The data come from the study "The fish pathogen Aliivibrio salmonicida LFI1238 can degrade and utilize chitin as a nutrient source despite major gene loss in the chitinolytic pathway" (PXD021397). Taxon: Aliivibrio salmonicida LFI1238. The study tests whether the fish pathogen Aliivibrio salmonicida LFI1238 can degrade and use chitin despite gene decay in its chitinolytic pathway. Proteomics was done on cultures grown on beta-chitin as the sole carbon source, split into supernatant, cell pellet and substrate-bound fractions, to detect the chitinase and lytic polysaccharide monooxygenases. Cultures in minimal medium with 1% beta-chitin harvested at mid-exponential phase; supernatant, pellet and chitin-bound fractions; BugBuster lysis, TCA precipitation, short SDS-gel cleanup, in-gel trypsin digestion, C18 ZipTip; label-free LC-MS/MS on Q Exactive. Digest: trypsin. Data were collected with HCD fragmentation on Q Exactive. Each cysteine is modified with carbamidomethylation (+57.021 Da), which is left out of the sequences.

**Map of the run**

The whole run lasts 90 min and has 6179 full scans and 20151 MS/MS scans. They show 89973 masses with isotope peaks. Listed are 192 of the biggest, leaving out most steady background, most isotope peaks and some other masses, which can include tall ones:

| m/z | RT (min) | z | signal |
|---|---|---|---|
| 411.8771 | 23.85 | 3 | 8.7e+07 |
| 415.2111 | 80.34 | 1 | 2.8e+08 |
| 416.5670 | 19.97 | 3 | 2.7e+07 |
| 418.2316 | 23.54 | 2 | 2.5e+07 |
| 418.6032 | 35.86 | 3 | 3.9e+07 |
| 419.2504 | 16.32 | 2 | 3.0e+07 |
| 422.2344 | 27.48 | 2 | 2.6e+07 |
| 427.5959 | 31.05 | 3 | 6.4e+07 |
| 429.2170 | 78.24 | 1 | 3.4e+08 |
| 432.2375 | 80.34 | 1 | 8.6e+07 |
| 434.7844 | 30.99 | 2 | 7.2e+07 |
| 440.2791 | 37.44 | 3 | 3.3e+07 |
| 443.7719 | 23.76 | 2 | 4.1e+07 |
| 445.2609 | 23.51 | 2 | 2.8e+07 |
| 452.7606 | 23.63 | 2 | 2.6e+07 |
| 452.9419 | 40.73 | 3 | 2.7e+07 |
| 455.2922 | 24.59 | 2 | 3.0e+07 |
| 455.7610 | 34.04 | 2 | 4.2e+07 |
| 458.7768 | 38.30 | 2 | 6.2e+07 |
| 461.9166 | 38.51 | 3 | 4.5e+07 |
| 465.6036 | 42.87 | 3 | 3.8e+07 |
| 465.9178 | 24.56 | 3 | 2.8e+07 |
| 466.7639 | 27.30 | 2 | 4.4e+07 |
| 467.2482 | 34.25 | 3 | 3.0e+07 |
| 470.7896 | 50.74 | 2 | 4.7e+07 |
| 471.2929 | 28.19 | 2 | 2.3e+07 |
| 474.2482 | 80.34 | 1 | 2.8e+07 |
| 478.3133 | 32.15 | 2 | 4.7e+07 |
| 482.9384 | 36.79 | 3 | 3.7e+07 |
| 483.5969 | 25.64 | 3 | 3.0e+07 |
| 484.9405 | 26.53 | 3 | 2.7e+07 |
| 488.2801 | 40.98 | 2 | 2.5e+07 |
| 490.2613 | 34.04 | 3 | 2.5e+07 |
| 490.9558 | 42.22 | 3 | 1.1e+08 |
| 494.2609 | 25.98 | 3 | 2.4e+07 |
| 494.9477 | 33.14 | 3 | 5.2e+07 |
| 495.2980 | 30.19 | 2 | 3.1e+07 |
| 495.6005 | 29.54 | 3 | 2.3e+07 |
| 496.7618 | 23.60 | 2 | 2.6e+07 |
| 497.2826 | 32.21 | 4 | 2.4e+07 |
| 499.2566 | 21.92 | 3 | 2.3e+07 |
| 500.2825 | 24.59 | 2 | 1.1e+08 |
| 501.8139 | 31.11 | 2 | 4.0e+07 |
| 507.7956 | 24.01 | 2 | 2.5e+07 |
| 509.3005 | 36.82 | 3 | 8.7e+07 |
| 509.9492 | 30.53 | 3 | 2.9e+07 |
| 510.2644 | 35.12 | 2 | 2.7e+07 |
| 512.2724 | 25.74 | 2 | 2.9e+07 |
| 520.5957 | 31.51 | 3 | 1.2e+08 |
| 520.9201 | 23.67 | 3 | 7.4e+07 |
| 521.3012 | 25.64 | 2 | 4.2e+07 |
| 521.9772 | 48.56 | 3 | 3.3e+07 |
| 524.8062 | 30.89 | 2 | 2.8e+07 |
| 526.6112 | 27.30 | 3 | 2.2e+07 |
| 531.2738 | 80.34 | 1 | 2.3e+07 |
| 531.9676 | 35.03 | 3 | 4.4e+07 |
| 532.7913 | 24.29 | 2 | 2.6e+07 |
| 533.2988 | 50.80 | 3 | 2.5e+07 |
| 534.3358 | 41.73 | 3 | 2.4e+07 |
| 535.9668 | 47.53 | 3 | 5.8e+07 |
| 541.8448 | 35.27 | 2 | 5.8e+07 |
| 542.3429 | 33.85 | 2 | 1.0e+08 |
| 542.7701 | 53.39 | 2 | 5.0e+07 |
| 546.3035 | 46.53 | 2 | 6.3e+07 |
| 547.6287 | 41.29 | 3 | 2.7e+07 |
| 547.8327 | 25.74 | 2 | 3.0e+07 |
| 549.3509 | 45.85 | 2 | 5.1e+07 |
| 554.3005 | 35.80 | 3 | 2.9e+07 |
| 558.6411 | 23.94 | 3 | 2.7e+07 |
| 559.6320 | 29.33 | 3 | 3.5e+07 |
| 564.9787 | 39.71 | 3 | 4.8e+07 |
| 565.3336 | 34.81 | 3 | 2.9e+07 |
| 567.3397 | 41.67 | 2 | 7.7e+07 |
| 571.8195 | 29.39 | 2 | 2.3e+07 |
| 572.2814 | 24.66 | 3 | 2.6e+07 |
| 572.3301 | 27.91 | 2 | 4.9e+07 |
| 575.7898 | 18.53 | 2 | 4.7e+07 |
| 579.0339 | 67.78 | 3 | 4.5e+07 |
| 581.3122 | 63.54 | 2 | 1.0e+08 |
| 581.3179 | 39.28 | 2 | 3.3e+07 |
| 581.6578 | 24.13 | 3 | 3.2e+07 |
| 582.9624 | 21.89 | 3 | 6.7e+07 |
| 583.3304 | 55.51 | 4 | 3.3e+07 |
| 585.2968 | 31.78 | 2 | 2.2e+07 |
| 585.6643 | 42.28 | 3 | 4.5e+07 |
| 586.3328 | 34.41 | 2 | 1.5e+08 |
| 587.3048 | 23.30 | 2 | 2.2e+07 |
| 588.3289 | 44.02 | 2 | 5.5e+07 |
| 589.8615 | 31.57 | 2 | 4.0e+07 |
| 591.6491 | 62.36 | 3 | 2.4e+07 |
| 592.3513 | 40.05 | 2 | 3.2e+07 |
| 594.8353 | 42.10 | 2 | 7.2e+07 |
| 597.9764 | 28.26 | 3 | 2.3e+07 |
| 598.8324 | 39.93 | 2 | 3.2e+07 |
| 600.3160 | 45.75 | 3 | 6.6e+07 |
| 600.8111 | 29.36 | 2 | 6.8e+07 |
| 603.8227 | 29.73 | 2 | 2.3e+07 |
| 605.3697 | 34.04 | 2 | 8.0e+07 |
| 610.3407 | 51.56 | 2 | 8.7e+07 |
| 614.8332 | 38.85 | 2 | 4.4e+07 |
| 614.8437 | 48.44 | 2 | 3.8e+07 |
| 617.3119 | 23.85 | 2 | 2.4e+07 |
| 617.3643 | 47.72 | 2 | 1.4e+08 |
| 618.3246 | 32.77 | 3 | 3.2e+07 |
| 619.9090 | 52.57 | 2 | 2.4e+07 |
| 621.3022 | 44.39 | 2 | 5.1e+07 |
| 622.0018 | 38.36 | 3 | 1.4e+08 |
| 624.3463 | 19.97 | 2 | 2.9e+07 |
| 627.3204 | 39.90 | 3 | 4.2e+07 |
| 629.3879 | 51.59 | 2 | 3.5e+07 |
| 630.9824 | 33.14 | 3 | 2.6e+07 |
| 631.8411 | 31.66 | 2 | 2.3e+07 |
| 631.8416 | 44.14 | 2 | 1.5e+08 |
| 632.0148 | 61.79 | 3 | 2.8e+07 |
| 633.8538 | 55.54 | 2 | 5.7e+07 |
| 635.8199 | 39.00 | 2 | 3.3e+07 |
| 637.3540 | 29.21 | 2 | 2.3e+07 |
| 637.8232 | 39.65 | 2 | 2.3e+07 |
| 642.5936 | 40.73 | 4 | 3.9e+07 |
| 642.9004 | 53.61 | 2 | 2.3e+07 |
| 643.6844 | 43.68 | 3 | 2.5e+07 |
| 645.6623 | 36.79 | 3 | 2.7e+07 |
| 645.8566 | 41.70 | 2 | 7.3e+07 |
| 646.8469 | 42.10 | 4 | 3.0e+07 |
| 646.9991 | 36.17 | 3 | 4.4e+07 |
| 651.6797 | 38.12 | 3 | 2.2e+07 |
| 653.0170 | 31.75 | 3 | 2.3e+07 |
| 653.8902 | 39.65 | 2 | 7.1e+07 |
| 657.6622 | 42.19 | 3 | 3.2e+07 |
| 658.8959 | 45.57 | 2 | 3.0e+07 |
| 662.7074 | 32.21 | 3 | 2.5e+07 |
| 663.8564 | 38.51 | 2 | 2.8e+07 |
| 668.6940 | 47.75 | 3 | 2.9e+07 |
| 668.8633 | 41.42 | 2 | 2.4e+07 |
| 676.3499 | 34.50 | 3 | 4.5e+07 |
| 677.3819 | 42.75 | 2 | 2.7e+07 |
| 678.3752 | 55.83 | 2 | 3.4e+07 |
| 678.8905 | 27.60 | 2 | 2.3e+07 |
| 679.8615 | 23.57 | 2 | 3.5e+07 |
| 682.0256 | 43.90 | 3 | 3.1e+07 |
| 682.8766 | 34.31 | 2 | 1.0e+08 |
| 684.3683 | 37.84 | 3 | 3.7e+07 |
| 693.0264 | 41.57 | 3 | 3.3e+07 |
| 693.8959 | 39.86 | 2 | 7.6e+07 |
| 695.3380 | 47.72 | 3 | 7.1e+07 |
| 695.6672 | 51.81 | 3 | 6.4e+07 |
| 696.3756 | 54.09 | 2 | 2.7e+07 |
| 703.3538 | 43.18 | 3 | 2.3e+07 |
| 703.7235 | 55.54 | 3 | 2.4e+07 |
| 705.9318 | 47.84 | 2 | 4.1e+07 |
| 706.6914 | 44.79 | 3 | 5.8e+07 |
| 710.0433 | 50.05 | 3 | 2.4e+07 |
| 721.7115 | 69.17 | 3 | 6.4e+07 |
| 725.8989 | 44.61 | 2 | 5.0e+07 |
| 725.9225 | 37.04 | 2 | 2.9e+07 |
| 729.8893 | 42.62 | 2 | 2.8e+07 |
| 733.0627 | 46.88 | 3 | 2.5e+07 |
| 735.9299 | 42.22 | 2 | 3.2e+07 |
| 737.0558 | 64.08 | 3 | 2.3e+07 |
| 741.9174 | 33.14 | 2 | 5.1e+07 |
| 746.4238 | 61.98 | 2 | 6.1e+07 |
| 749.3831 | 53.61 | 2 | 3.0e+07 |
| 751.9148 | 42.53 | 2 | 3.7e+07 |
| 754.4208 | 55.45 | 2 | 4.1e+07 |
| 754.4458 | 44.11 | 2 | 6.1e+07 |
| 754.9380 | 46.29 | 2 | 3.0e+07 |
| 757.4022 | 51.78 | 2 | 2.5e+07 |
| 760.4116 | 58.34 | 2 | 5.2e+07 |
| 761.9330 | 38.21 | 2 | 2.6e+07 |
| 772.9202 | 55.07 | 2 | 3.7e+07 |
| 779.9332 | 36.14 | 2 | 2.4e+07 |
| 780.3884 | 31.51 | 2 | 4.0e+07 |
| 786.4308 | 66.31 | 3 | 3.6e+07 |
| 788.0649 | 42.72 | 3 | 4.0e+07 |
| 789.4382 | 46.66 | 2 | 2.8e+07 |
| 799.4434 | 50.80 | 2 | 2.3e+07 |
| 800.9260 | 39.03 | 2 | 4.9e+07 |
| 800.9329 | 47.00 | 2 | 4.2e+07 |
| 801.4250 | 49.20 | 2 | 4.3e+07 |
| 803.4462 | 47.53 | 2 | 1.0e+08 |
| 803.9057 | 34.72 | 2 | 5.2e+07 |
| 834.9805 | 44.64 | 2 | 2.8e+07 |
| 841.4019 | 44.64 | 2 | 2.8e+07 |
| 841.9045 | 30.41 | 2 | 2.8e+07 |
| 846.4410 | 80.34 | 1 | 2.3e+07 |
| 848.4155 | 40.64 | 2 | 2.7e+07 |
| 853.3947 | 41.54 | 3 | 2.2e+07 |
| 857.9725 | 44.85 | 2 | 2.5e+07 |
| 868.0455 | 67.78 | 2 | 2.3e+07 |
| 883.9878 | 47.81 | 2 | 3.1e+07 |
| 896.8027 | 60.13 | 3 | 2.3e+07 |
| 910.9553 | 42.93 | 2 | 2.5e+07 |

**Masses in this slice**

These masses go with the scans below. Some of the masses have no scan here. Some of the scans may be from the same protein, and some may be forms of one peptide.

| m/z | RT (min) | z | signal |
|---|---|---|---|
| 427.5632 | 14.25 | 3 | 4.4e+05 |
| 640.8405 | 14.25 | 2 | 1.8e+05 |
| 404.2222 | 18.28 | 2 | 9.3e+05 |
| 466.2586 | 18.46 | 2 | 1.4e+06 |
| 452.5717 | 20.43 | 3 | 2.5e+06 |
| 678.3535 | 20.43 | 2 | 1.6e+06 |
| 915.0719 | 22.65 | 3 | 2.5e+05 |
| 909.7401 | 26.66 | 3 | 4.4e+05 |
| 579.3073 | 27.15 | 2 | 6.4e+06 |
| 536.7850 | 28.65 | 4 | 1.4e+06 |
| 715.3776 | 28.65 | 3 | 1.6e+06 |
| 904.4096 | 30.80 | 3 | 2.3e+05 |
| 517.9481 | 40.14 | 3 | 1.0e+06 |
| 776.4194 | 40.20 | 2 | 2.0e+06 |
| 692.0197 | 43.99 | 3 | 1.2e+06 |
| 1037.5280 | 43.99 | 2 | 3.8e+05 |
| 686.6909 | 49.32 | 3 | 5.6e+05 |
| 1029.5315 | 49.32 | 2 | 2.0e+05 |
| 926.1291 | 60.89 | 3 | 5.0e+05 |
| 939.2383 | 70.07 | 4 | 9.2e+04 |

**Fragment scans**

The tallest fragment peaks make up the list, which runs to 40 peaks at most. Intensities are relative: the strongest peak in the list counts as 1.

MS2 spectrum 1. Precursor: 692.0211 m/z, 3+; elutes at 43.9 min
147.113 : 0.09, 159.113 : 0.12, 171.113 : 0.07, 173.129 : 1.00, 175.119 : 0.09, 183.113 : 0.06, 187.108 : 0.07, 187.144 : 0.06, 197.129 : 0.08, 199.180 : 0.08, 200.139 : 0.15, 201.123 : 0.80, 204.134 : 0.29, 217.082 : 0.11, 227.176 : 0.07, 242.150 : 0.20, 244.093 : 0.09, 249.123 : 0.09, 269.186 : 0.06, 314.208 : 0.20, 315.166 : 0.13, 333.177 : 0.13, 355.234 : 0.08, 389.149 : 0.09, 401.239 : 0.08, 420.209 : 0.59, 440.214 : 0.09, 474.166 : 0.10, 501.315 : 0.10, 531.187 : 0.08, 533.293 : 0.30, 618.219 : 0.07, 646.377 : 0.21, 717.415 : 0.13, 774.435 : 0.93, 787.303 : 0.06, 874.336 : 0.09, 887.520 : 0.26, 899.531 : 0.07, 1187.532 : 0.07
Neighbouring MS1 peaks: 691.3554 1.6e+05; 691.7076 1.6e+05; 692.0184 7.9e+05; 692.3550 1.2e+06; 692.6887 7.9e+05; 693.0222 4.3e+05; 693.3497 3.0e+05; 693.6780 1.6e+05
Hits:
- SLLSGPM[Oxidation]GGDQQLGALISEGK (confidence 99%)
From: Methylglyoxal synthase (mgsA, B6EI79)
Assignments:
m/z 173.129: a2
m/z 774.435: y8
m/z 201.123: b2
m/z 420.209: y4
m/z 533.293: y5
m/z 204.134: y2
m/z 887.520: y9
m/z 646.377: y6
m/z 314.208: b3
m/z 242.150: internal-QL
m/z 717.415: y7
m/z 315.166: y3-H2O
m/z 333.177: y3
m/z 217.082: internal-SE
m/z 474.166: internal-PM[Oxidation]GGD
m/z 244.093: internal-DQ
m/z 389.149: internal-SGPM[Oxidation]
m/z 147.113: y1
m/z 401.239: b4
m/z 355.234: internal-LGAL
m/z 199.180: internal-LL-CO
m/z 187.108: y2-NH3
m/z 1187.532: b12
m/z 171.113: internal-LG
m/z 227.176: internal-LL
m/z 183.113: b2-H2O

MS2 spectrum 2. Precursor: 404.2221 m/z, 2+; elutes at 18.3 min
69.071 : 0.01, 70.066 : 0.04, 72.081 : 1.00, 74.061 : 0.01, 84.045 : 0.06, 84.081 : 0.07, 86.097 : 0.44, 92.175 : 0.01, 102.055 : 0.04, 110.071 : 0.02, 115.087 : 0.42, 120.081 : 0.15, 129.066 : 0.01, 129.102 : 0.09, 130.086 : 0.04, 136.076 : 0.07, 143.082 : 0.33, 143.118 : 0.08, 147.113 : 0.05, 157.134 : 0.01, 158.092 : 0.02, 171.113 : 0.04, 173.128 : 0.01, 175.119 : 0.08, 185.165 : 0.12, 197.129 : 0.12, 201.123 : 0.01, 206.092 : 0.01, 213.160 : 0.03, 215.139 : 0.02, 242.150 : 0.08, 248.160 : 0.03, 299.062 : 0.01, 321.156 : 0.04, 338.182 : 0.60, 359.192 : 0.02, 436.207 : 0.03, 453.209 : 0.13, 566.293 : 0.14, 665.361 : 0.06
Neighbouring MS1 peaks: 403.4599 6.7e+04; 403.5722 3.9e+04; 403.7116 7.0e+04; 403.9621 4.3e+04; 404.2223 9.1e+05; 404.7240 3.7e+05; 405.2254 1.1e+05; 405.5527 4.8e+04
Hits:
- AAVLDYR (confidence 99%)
From: Iron-sulfur cluster assembly scaffold protein IscU (VSAL_I0718, B6EGX6)
Assignments:
m/z 72.081: imm. V
m/z 338.182: y2
m/z 86.097: imm. L/I
m/z 115.087: a2
m/z 143.082: b2
m/z 566.293: y4
m/z 453.209: y3
m/z 185.165: internal-VL-CO
m/z 143.118: internal-AV-CO
m/z 242.150: b3
m/z 175.119: y1
m/z 136.076: imm. Y
m/z 665.361: y5
m/z 171.113: internal-AV
m/z 321.156: y2-NH3
m/z 213.160: internal-VL
m/z 158.092: y1-NH3

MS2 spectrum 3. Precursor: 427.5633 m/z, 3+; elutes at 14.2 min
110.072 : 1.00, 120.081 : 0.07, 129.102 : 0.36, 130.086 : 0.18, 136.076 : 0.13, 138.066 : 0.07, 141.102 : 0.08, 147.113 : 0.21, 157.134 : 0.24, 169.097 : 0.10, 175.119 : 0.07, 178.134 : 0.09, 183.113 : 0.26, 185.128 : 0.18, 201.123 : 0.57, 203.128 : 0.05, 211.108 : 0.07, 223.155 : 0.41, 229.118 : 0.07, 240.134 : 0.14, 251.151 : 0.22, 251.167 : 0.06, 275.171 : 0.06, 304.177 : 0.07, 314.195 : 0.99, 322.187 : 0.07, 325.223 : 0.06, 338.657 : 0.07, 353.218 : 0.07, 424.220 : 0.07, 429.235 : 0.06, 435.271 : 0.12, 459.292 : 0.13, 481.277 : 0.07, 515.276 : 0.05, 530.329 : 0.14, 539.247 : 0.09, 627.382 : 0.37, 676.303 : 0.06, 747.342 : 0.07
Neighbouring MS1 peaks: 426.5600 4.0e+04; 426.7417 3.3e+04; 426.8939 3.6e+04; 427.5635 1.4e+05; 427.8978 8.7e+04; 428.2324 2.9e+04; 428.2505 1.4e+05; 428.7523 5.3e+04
Hits:
- HIALVAHDNYK (confidence 99%)
From: Methylglyoxal synthase (mgsA, B6EI79)
Assignments:
m/z 110.072: imm. H
m/z 223.155: a2
m/z 129.102: y1-H2O
m/z 251.151: b2
m/z 147.113: y1
m/z 130.086: y1-NH3
m/z 136.076: imm. Y
m/z 435.271: b4
m/z 539.247: y4
m/z 747.342: y6
m/z 304.177: b3-H2O
m/z 322.187: b3
m/z 424.220: y3
m/z 338.657: y5^2
m/z 676.303: y5
m/z 429.235: b8^2

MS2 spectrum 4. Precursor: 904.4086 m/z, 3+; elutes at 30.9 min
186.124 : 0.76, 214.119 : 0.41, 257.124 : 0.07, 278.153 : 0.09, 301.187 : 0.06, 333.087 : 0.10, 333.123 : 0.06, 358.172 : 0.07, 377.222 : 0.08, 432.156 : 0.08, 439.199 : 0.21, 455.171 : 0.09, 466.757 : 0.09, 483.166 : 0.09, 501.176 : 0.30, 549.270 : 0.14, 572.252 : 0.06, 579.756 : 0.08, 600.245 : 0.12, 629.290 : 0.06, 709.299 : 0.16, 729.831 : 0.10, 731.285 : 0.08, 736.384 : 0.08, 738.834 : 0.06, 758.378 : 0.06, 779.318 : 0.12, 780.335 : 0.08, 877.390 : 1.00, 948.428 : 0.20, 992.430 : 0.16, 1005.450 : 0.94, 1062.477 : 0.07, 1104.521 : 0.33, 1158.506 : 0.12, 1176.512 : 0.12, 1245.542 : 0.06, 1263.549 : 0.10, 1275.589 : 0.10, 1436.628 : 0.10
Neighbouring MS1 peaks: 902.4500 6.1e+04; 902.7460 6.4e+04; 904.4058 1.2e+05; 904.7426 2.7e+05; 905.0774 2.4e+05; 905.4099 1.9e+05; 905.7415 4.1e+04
Hits:
- NVGSFEKDDPSVGSGMVGAPACGDVMK (confidence 99%)
From: Iron-sulfur cluster assembly scaffold protein IscU (VSAL_I0718, B6EGX6)
Assignments:
m/z 1005.450: y10
m/z 186.124: a2
m/z 214.119: b2
m/z 1104.521: y11
m/z 501.176: internal-PACGD
m/z 948.428: y9
m/z 992.430: b9
m/z 709.299: y6
m/z 549.270: y5
m/z 1176.512: b11
m/z 1158.506: b11-H2O
m/z 600.245: internal-PACGDV
m/z 333.087: internal-CGD
m/z 729.831: b15-H2O^2
m/z 1436.628: y15
m/z 1275.589: b12
m/z 278.153: y2
m/z 780.335: y7
m/z 579.756: b11-H2O^2
m/z 377.222: y3
m/z 432.156: internal-CGDV
m/z 358.172: b4
m/z 738.834: b15^2
m/z 333.123: internal-GSGM
m/z 629.290: b12-H2O^2

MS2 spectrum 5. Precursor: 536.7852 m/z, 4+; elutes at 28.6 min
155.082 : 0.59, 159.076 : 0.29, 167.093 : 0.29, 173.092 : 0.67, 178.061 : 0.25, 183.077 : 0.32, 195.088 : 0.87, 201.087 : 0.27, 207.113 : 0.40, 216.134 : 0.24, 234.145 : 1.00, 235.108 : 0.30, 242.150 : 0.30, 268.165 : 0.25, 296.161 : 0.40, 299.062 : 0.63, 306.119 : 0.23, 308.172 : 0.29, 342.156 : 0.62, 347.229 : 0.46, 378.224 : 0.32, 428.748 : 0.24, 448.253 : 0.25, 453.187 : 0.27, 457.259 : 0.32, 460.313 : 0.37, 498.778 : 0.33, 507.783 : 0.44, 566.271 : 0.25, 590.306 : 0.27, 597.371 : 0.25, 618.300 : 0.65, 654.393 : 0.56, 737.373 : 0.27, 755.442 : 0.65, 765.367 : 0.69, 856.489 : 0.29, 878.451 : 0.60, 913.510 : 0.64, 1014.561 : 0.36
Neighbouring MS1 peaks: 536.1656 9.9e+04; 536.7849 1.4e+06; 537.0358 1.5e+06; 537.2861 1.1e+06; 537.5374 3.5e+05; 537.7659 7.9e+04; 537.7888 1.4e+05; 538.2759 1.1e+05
Hits:
- EALQGHFLYATGTTGHLLSK (confidence 99%)
From: Methylglyoxal synthase (mgsA, B6EI79)
Assignments:
m/z 234.145: y2
m/z 195.088: internal-GH
m/z 765.367: b7-H2O
m/z 173.092: a2
m/z 755.442: y7
m/z 618.300: b6-H2O
m/z 913.510: y9
m/z 342.156: internal-GHF
m/z 878.451: b8-H2O
m/z 654.393: y6
m/z 347.229: y3
m/z 507.783: y10^2
m/z 296.161: b3-H2O
m/z 207.113: internal-YA-CO
m/z 460.313: y4
m/z 1014.561: y10
m/z 498.778: y10-H2O^2
m/z 457.259: y9^2
m/z 183.077: b2-H2O
m/z 378.224: y7^2
m/z 242.150: internal-LQ
m/z 235.108: internal-YA
m/z 856.489: y8
m/z 167.093: internal-GH-CO
m/z 159.076: internal-TG
m/z 308.172: internal-GHL
m/z 201.087: b2
m/z 448.253: y9-H2O^2
m/z 597.371: y5
m/z 216.134: y2-H2O
m/z 428.748: y8^2

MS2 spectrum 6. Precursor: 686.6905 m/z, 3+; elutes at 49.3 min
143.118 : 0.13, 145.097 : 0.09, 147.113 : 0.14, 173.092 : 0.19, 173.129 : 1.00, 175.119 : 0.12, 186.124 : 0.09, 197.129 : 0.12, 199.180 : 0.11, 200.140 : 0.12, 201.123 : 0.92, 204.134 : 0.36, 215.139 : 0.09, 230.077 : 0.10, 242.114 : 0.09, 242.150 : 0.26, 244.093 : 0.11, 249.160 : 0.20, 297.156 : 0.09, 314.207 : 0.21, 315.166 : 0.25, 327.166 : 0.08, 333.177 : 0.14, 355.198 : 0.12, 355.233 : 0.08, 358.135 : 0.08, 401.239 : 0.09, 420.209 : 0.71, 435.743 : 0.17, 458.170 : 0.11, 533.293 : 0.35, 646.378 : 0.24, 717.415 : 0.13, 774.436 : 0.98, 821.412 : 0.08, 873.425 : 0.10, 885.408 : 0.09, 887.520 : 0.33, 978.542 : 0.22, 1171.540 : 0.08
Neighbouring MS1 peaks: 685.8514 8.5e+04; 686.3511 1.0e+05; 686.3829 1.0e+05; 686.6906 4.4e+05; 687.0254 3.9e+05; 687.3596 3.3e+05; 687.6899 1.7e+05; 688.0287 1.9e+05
Against scan 1, this peptide measures about 15.99 Da lighter. Shared peaks include scan 1's y2, y3, y4, y5, y6, y7, y8 and y9. Moved by the same mass: that scan's b12 to 1171.540.
Hits:
- SLLSGPMGGDQQLGALISEGK (confidence 99%)
From: Methylglyoxal synthase (mgsA, B6EI79)
Assignments:
m/z 173.129: a2
m/z 774.436: y8
m/z 201.123: b2
m/z 420.209: y4
m/z 204.134: y2
m/z 533.293: y5
m/z 887.520: y9
m/z 242.150: internal-QL
m/z 315.166: y3-H2O
m/z 646.378: y6
m/z 314.207: b3
m/z 333.177: y3
m/z 147.113: y1
m/z 717.415: y7
m/z 355.198: internal-LSGP
m/z 458.170: internal-PMGGD
m/z 244.093: internal-DQ
m/z 230.077: internal-GGD
m/z 401.239: b4
m/z 242.114: internal-SGP
m/z 186.124: y2-H2O
m/z 1171.540: b12
m/z 355.233: internal-LGAL
m/z 358.135: internal-GGDQ

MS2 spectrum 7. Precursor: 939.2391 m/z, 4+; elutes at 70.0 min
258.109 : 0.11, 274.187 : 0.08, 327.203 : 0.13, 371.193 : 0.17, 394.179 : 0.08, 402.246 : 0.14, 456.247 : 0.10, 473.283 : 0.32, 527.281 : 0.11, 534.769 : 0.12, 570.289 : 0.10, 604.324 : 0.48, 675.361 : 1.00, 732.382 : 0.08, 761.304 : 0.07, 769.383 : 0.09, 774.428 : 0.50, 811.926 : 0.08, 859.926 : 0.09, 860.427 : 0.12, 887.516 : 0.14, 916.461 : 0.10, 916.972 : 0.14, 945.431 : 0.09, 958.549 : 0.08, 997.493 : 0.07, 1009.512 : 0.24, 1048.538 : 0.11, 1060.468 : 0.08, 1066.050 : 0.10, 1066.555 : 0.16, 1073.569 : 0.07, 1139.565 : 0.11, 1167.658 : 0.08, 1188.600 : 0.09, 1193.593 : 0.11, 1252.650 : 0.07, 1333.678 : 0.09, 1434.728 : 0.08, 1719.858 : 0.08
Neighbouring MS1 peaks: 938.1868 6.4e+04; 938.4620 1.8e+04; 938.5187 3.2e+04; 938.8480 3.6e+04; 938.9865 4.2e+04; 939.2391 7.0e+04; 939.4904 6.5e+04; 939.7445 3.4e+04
Hits:
- LNVEVDAAPAVDLNQVLNETRNQYEALVETNRR (confidence 90%)
Assignments:
m/z 675.361: y5
m/z 774.428: y6
m/z 887.516: y7
m/z 327.203: b3
m/z 258.109: internal-DAA
m/z 456.247: b4
m/z 1188.600: b22^2
m/z 958.549: y8
m/z 1252.650: b23^2
Likely interfering peptide: VQVEANQLDAALEQLIWISNNSKDDALVAMAQVR [z=4] - y2 274.187, y3 402.246, y4 473.283, y5 604.324, b7 769.383

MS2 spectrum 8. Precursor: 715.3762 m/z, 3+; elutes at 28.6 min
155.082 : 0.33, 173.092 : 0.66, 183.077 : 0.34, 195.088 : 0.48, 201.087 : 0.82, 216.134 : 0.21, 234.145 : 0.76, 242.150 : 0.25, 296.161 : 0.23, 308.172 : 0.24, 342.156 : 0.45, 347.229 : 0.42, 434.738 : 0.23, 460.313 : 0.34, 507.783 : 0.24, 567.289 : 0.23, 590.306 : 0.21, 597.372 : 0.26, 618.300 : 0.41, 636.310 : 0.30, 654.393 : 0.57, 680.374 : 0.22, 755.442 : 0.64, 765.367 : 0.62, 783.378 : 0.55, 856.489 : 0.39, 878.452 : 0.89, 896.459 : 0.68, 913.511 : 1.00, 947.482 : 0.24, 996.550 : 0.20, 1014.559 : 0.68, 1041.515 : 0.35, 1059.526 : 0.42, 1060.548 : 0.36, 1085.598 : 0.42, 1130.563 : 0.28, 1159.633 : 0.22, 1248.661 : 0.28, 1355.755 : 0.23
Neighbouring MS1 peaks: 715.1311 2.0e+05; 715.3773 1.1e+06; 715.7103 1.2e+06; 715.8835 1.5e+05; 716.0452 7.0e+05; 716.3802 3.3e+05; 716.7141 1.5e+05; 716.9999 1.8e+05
The same neutral mass as scan 5, at another charge and at about the same time. The peaks in common include that scan's y4, y5, y6, y7, y8, y9, y10 and y10^2.
Hits:
- EALQGHFLYATGTTGHLLSK (confidence 99%)
From: Methylglyoxal synthase (mgsA, B6EI79)
Assignments:
m/z 913.511: y9
m/z 878.452: b8-H2O
m/z 201.087: b2
m/z 234.145: y2
m/z 1014.559: y10
m/z 896.459: b8
m/z 173.092: a2
m/z 755.442: y7
m/z 765.367: b7-H2O
m/z 654.393: y6
m/z 783.378: b7
m/z 195.088: internal-GH
m/z 342.156: internal-GHF
m/z 347.229: y3
m/z 1085.598: y11
m/z 1059.526: b9
m/z 618.300: b6-H2O
m/z 856.489: y8
m/z 1041.515: b9-H2O
m/z 460.313: y4
m/z 183.077: b2-H2O
m/z 636.310: b6
m/z 1130.563: b10
m/z 1248.661: y12
m/z 597.372: y5
m/z 242.150: internal-LQ
m/z 947.482: b18-NH3^2
m/z 308.172: internal-GHL
m/z 507.783: y10^2
m/z 296.161: b3-H2O
m/z 216.134: y2-H2O
m/z 996.550: y10-H2O

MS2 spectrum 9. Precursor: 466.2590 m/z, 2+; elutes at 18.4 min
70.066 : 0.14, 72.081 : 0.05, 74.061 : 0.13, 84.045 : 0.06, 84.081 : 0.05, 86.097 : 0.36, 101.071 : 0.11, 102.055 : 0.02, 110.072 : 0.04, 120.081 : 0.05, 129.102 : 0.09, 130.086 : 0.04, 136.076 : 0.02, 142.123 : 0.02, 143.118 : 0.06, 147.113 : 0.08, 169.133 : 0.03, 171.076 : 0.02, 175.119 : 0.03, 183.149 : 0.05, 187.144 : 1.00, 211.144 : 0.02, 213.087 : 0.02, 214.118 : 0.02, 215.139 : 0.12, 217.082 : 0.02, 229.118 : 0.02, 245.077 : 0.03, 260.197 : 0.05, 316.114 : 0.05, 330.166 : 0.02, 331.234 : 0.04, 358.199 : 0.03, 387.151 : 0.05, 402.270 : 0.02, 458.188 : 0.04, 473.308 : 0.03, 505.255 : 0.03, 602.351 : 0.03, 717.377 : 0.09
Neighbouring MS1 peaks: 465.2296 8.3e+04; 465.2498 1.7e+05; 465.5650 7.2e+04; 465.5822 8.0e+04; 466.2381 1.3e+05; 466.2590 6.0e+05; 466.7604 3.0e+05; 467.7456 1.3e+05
Hits:
- TLDEAAALK (confidence 99%)
From: Iron-sulfur cluster assembly scaffold protein IscU (VSAL_I0718, B6EGX6)
Assignments:
m/z 187.144: a2
m/z 86.097: imm. L/I
m/z 74.061: a1
m/z 215.139: b2
m/z 129.102: y1-H2O
m/z 717.377: y7
m/z 147.113: y1
m/z 84.045: imm. E-H2O
m/z 84.081: imm. K-NH3
m/z 316.114: internal-DEA
m/z 260.197: y2
m/z 387.151: internal-DEAA
m/z 331.234: y3
m/z 130.086: y1-NH3
m/z 245.077: internal-DE
m/z 473.308: y5
m/z 602.351: y6
m/z 217.082: internal-DE-CO
m/z 402.270: y4
m/z 229.118: internal-LD
m/z 102.055: imm. E
m/z 330.166: b3
m/z 214.118: internal-AAA

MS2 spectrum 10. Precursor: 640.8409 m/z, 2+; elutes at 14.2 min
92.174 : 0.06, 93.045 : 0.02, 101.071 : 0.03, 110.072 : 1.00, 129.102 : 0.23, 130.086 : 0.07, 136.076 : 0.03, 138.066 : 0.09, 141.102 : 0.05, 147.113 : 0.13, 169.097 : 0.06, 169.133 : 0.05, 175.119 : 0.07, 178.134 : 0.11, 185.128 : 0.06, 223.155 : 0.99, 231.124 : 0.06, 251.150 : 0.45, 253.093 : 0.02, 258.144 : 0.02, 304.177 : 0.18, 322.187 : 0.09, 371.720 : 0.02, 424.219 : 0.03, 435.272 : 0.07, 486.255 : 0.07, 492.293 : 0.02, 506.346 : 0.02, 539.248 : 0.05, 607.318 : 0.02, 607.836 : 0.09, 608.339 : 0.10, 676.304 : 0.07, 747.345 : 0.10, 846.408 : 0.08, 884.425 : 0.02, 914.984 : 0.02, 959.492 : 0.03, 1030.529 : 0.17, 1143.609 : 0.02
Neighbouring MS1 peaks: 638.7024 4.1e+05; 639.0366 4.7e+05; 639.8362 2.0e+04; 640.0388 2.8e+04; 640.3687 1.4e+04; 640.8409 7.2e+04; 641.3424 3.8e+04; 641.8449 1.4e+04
Same neutral mass as scan 3, at another charge and at about the same time. The peaks in common include scan 3's b2, b3, b4, y1, y3, y4, y5 and y6.
Hits:
- HIALVAHDNYK (confidence 99%)
From: Methylglyoxal synthase (mgsA, B6EI79)
Assignments:
m/z 110.072: imm. H
m/z 223.155: a2
m/z 251.150: b2
m/z 129.102: y1-H2O
m/z 304.177: b3-H2O
m/z 1030.529: y9
m/z 147.113: y1
m/z 747.345: y6
m/z 322.187: b3
m/z 846.408: y7
m/z 435.272: b4
m/z 130.086: y1-NH3
m/z 486.255: b9^2
m/z 676.304: y5
m/z 185.128: internal-IA
m/z 539.248: y4
m/z 424.219: y3
m/z 959.492: y8
m/z 136.076: imm. Y
m/z 253.093: internal-HD
m/z 371.720: b7^2
m/z 1143.609: y10

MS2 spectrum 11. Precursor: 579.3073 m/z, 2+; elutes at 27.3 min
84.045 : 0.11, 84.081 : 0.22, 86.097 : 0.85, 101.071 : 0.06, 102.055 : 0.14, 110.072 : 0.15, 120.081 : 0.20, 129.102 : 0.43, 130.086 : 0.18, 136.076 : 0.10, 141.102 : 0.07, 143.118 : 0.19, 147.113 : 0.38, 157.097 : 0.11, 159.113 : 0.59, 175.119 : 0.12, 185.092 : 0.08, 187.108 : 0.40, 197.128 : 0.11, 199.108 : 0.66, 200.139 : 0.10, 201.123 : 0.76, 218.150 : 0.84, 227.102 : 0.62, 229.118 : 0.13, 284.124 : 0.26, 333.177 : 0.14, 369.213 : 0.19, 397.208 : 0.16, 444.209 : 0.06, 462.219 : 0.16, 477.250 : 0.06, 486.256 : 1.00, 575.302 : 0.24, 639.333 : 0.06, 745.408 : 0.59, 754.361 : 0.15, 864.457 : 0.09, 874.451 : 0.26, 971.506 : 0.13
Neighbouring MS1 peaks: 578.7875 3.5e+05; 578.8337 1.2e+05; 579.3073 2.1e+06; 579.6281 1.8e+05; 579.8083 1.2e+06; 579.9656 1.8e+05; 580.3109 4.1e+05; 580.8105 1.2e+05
Hits:
- VSPEGIIEDAK (confidence 99%)
From: Iron-sulfur cluster assembly scaffold protein IscU (VSAL_I0718, B6EGX6)
Assignments:
m/z 486.256: y9^2
m/z 86.097: imm. L/I
m/z 218.150: y2
m/z 201.123: y2-NH3
m/z 199.108: internal-PE-CO
m/z 227.102: internal-PE
m/z 159.113: a2
m/z 745.408: y7
m/z 129.102: y1-H2O
m/z 187.108: b2
m/z 147.113: y1
m/z 284.124: internal-PEG
m/z 874.451: y8
m/z 575.302: y5
m/z 84.081: imm. K-NH3
m/z 130.086: y1-NH3
m/z 397.208: internal-PEGI
m/z 462.219: y4
m/z 333.177: y3
m/z 102.055: imm. E
m/z 971.506: y9
m/z 84.045: imm. E-H2O
m/z 157.097: internal-SP-CO
m/z 200.139: y2-H2O
m/z 185.092: internal-SP
m/z 444.209: y4-H2O
m/z 477.250: y9-H2O^2
m/z 639.333: internal-PEGIIE

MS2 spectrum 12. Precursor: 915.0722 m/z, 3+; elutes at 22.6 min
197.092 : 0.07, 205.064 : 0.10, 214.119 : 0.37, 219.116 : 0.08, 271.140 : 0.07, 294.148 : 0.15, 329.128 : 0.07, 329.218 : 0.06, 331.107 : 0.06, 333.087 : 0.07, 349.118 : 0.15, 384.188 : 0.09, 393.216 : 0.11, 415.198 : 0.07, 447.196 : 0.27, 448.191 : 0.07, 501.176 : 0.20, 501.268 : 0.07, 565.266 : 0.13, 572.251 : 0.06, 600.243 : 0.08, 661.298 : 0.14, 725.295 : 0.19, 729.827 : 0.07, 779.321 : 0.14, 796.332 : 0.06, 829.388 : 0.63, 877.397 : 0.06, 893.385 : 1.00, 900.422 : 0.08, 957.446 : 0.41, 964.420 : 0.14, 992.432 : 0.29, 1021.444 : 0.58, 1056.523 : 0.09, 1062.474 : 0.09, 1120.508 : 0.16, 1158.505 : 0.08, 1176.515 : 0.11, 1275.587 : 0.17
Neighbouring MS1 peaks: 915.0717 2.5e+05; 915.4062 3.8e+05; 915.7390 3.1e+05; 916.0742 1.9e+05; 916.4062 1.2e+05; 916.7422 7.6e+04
Relative to scan 4, the neutral mass is about 31.99 Da heavier. Shared peaks include that scan's b2, b9, b11 and b12.
Hits:
- NVGSFEKDDPSVGSGM[Oxidation]VGAPACGDVM[Oxidation]K (confidence 99%)
From: Iron-sulfur cluster assembly scaffold protein IscU (VSAL_I0718, B6EGX6)
Assignments:
m/z 893.385: y8
m/z 829.388: y8-CH4SO
m/z 1021.444: y10
m/z 957.446: y10-CH4SO
m/z 214.119: b2
m/z 992.432: b9
m/z 447.196: y8^2
m/z 501.176: internal-PACGD
m/z 725.295: y6
m/z 1275.587: b12
m/z 1120.508: y11
m/z 294.148: y2
m/z 349.118: internal-GSGM[Oxidation]
m/z 661.298: y6-CH4SO
m/z 964.420: y9
m/z 565.266: y5
m/z 393.216: y3
m/z 1176.515: b11
m/z 205.064: internal-GM[Oxidation]
m/z 600.243: internal-PACGDV
m/z 900.422: y9-CH4SO
m/z 1158.505: b11-H2O
m/z 271.140: b3
m/z 415.198: y8-CH4SO^2
m/z 729.827: b15-H2O^2
m/z 197.092: b2-NH3
m/z 501.268: y5-CH4SO
m/z 333.087: internal-CGD
m/z 329.128: internal-PAC
m/z 329.218: y3-CH4SO
m/z 796.332: y7
m/z 877.397: b8

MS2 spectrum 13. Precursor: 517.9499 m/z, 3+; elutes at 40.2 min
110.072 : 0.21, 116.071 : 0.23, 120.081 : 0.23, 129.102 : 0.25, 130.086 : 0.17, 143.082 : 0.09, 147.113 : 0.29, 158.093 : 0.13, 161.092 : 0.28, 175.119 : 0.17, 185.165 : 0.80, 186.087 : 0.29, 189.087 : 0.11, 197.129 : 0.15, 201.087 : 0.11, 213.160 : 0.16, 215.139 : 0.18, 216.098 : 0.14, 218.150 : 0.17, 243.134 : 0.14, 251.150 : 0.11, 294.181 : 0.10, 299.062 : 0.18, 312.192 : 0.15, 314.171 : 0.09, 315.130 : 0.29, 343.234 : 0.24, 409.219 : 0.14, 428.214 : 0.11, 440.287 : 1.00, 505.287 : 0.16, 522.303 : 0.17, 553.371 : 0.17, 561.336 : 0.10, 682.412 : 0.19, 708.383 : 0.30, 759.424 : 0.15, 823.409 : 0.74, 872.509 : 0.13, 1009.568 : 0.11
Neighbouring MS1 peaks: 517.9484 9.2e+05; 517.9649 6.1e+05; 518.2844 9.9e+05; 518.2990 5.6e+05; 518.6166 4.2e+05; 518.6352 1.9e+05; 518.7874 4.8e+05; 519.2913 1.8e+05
Hits:
- NAEIAEELELPPVK (confidence 99%)
From: Iron-sulfur cluster assembly scaffold protein IscU (VSAL_I0718, B6EGX6)
Assignments:
m/z 440.287: y4
m/z 186.087: b2
m/z 147.113: y1
m/z 315.130: b3
m/z 129.102: y1-H2O
m/z 343.234: y3
m/z 682.412: y6
m/z 130.086: y1-NH3
m/z 553.371: y5
m/z 158.093: a2
m/z 428.214: b4
m/z 294.181: internal-PPV
m/z 314.171: internal-AEI
Likely interfering peptide: VIDWLAYR [z=2] - y1 175.119, b2 213.160, y3 409.219, y4 522.303, y5 708.383, y6 823.409

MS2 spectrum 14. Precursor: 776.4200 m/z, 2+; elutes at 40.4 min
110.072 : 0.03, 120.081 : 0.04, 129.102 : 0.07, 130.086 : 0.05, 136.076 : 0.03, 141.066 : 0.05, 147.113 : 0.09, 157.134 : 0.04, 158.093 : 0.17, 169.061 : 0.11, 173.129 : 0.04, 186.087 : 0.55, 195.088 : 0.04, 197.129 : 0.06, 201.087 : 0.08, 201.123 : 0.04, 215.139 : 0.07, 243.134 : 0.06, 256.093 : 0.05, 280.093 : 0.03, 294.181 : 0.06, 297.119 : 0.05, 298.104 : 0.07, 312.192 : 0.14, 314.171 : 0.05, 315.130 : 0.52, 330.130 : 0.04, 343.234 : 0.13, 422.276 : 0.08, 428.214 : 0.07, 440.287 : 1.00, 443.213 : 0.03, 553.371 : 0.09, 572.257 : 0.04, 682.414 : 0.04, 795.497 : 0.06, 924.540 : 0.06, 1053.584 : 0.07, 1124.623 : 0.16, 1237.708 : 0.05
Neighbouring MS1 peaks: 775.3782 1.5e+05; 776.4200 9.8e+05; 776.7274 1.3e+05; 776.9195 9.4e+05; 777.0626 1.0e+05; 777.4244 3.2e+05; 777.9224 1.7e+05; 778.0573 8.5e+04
Same neutral mass as scan 13, at another charge and at about the same time. Recurring here: scan 13's b2, b3, b4, y1, y3, y4, y5 and y6.
Hits:
- NAEIAEELELPPVK (confidence 99%)
From: Iron-sulfur cluster assembly scaffold protein IscU (VSAL_I0718, B6EGX6)
Assignments:
m/z 440.287: y4
m/z 186.087: b2
m/z 315.130: b3
m/z 158.093: a2
m/z 1124.623: y10
m/z 343.234: y3
m/z 169.061: b2-NH3
m/z 553.371: y5
m/z 147.113: y1
m/z 201.087: internal-AE
m/z 422.276: y4-H2O
m/z 215.139: internal-EI-CO
m/z 298.104: b3-NH3
m/z 129.102: y1-H2O
m/z 428.214: b4
m/z 1053.584: y9
m/z 243.134: internal-EI
m/z 294.181: internal-PPV
m/z 795.497: y7
m/z 197.129: internal-PV
m/z 924.540: y8
m/z 1237.708: y11
m/z 130.086: y1-NH3
m/z 314.171: internal-AEI
m/z 297.119: b3-H2O
m/z 682.414: y6
m/z 330.130: internal-AEE
m/z 443.213: internal-EIAE

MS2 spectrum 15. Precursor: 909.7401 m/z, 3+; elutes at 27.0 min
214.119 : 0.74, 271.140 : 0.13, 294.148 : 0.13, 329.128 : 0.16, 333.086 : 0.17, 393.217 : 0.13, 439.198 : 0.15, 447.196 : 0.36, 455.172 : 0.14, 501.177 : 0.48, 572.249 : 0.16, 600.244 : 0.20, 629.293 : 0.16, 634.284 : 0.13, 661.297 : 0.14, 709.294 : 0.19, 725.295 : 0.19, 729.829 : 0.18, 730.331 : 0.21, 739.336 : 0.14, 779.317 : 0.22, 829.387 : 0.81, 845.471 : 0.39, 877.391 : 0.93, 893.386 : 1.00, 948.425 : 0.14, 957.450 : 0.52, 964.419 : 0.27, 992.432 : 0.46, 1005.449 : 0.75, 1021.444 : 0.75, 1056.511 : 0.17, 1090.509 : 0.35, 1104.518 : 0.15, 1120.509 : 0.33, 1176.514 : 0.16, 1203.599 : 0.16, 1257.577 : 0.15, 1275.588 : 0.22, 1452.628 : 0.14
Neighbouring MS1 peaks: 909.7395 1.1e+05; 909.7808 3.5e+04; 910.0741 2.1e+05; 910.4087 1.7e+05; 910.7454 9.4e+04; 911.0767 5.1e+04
Compared with scan 12, this peptide measures about 16.00 Da lighter. The peaks in common include scan 12's y2, y3, y6, y8, y8^2, y9, y10 and y11.
Hits:
- NVGSFEKDDPSVGSGMVGAPACGDVM[Oxidation]K (confidence 99%)
From: Iron-sulfur cluster assembly scaffold protein IscU (VSAL_I0718, B6EGX6)
Assignments:
m/z 893.386: y8
m/z 829.387: y8-CH4SO
m/z 1021.444: y10
m/z 214.119: b2
m/z 957.450: y10-CH4SO
m/z 501.177: internal-PACGD
m/z 992.432: b9
m/z 447.196: y8^2
m/z 1120.509: y11
m/z 964.419: y9
m/z 1275.588: b12
m/z 730.331: b15-H2O^2 isotope
m/z 600.244: internal-PACGDV
m/z 725.295: y6
m/z 729.829: b15-H2O^2
m/z 1056.511: y11-CH4SO
m/z 333.086: internal-CGD
m/z 1176.514: b11
m/z 629.293: b12-H2O^2
m/z 329.128: internal-PAC
m/z 1257.577: b12-H2O
m/z 1452.628: y15
m/z 661.297: y6-CH4SO
m/z 634.284: b6
m/z 271.140: b3
m/z 294.148: y2
m/z 393.217: y3

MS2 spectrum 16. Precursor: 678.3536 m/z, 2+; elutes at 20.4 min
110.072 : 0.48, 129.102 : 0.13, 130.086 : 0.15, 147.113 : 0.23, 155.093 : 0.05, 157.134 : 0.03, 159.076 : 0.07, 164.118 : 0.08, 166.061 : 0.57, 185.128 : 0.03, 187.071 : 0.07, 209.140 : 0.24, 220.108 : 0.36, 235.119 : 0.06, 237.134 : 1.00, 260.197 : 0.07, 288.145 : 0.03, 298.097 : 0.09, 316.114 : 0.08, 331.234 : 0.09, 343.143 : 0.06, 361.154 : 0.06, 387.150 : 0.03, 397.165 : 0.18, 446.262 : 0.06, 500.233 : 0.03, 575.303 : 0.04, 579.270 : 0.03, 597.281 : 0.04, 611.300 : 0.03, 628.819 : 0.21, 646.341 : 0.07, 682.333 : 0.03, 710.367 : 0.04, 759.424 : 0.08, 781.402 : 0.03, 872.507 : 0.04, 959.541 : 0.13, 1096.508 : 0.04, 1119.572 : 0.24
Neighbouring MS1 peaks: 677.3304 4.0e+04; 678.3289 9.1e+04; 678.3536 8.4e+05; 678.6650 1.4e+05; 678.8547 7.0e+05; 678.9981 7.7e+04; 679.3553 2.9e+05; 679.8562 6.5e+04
Hits:
- VHCSILAEDAIK (confidence 99%)
From: Iron-sulfur cluster assembly scaffold protein IscU (VSAL_I0718, B6EGX6)
Assignments:
m/z 237.134: b2
m/z 110.072: imm. H
m/z 209.140: a2
m/z 1119.572: y10
m/z 147.113: y1
m/z 628.819: y11^2
m/z 397.165: b3
m/z 130.086: y1-NH3
m/z 129.102: y1-H2O
m/z 959.541: y9
m/z 298.097: internal-HC
m/z 331.234: y3
m/z 759.424: y7
m/z 316.114: internal-AED
m/z 646.341: y6
m/z 187.071: internal-DA
m/z 260.197: y2
m/z 159.076: internal-DA-CO
m/z 446.262: y4
m/z 343.143: internal-CSI-H2O
m/z 361.154: internal-CSI
m/z 597.281: b5
m/z 710.367: b6
m/z 872.507: y8
m/z 575.303: y5
m/z 1096.508: b10
m/z 185.128: internal-LA
m/z 781.402: b7
m/z 579.270: b5-H2O
m/z 157.134: internal-LA-CO
m/z 387.150: internal-AEDA

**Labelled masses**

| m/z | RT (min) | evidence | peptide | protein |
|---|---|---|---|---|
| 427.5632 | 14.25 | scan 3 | HIALVAHDNYK | mgsA |
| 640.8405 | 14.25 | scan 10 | HIALVAHDNYK | mgsA |
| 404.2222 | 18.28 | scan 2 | AAVLDYR | Iron-sulfur cluster assembly scaffold protein IscU (B6EGX6) |
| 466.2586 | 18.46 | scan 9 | TLDEAAALK | Iron-sulfur cluster assembly scaffold protein IscU (B6EGX6) |
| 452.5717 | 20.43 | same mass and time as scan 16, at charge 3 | VHCSILAEDAIK | Iron-sulfur cluster assembly scaffold protein IscU (B6EGX6) |
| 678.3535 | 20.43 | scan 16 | VHCSILAEDAIK | Iron-sulfur cluster assembly scaffold protein IscU (B6EGX6) |
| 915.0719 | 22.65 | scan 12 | NVGSFEKDDPSVGSGM[Oxidation]VGAPACGDVM[Oxidation]K | Iron-sulfur cluster assembly scaffold protein IscU (B6EGX6) |
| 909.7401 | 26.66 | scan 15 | NVGSFEKDDPSVGSGMVGAPACGDVM[Oxidation]K | Iron-sulfur cluster assembly scaffold protein IscU (B6EGX6) |
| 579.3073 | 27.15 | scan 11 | VSPEGIIEDAK | Iron-sulfur cluster assembly scaffold protein IscU (B6EGX6) |
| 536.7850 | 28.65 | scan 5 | EALQGHFLYATGTTGHLLSK | mgsA |
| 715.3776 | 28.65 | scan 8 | EALQGHFLYATGTTGHLLSK | mgsA |
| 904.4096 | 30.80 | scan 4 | NVGSFEKDDPSVGSGMVGAPACGDVMK | Iron-sulfur cluster assembly scaffold protein IscU (B6EGX6) |
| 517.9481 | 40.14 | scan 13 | NAEIAEELELPPVK | Iron-sulfur cluster assembly scaffold protein IscU (B6EGX6) |
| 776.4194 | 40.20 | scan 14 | NAEIAEELELPPVK | Iron-sulfur cluster assembly scaffold protein IscU (B6EGX6) |
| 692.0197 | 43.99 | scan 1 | SLLSGPM[Oxidation]GGDQQLGALISEGK | mgsA |
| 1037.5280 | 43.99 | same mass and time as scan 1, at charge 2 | SLLSGPM[Oxidation]GGDQQLGALISEGK | mgsA |
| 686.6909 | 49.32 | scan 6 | SLLSGPMGGDQQLGALISEGK | mgsA |
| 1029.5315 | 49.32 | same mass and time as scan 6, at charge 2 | SLLSGPMGGDQQLGALISEGK | mgsA |
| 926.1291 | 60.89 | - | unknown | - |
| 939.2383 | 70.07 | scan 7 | LNVEVDAAPAVDLNQVLNETRNQYEALVETNRR | - |

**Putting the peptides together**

- Scans 1, 3, 5, 6, 8 and 10: 3 peptides of Methylglyoxal synthase (mgsA, B6EI79). These scans cover residues 13-23, 35-54 and 62-82 of its 151 residues.
- Scans 2, 4, 9, 11, 12, 13, 14, 15 and 16: 6 peptides of Iron-sulfur cluster assembly scaffold protein IscU (VSAL_I0718, B6EGX6). These scans cover residues 16-42, 47-57 and 81-122 of its 125 residues.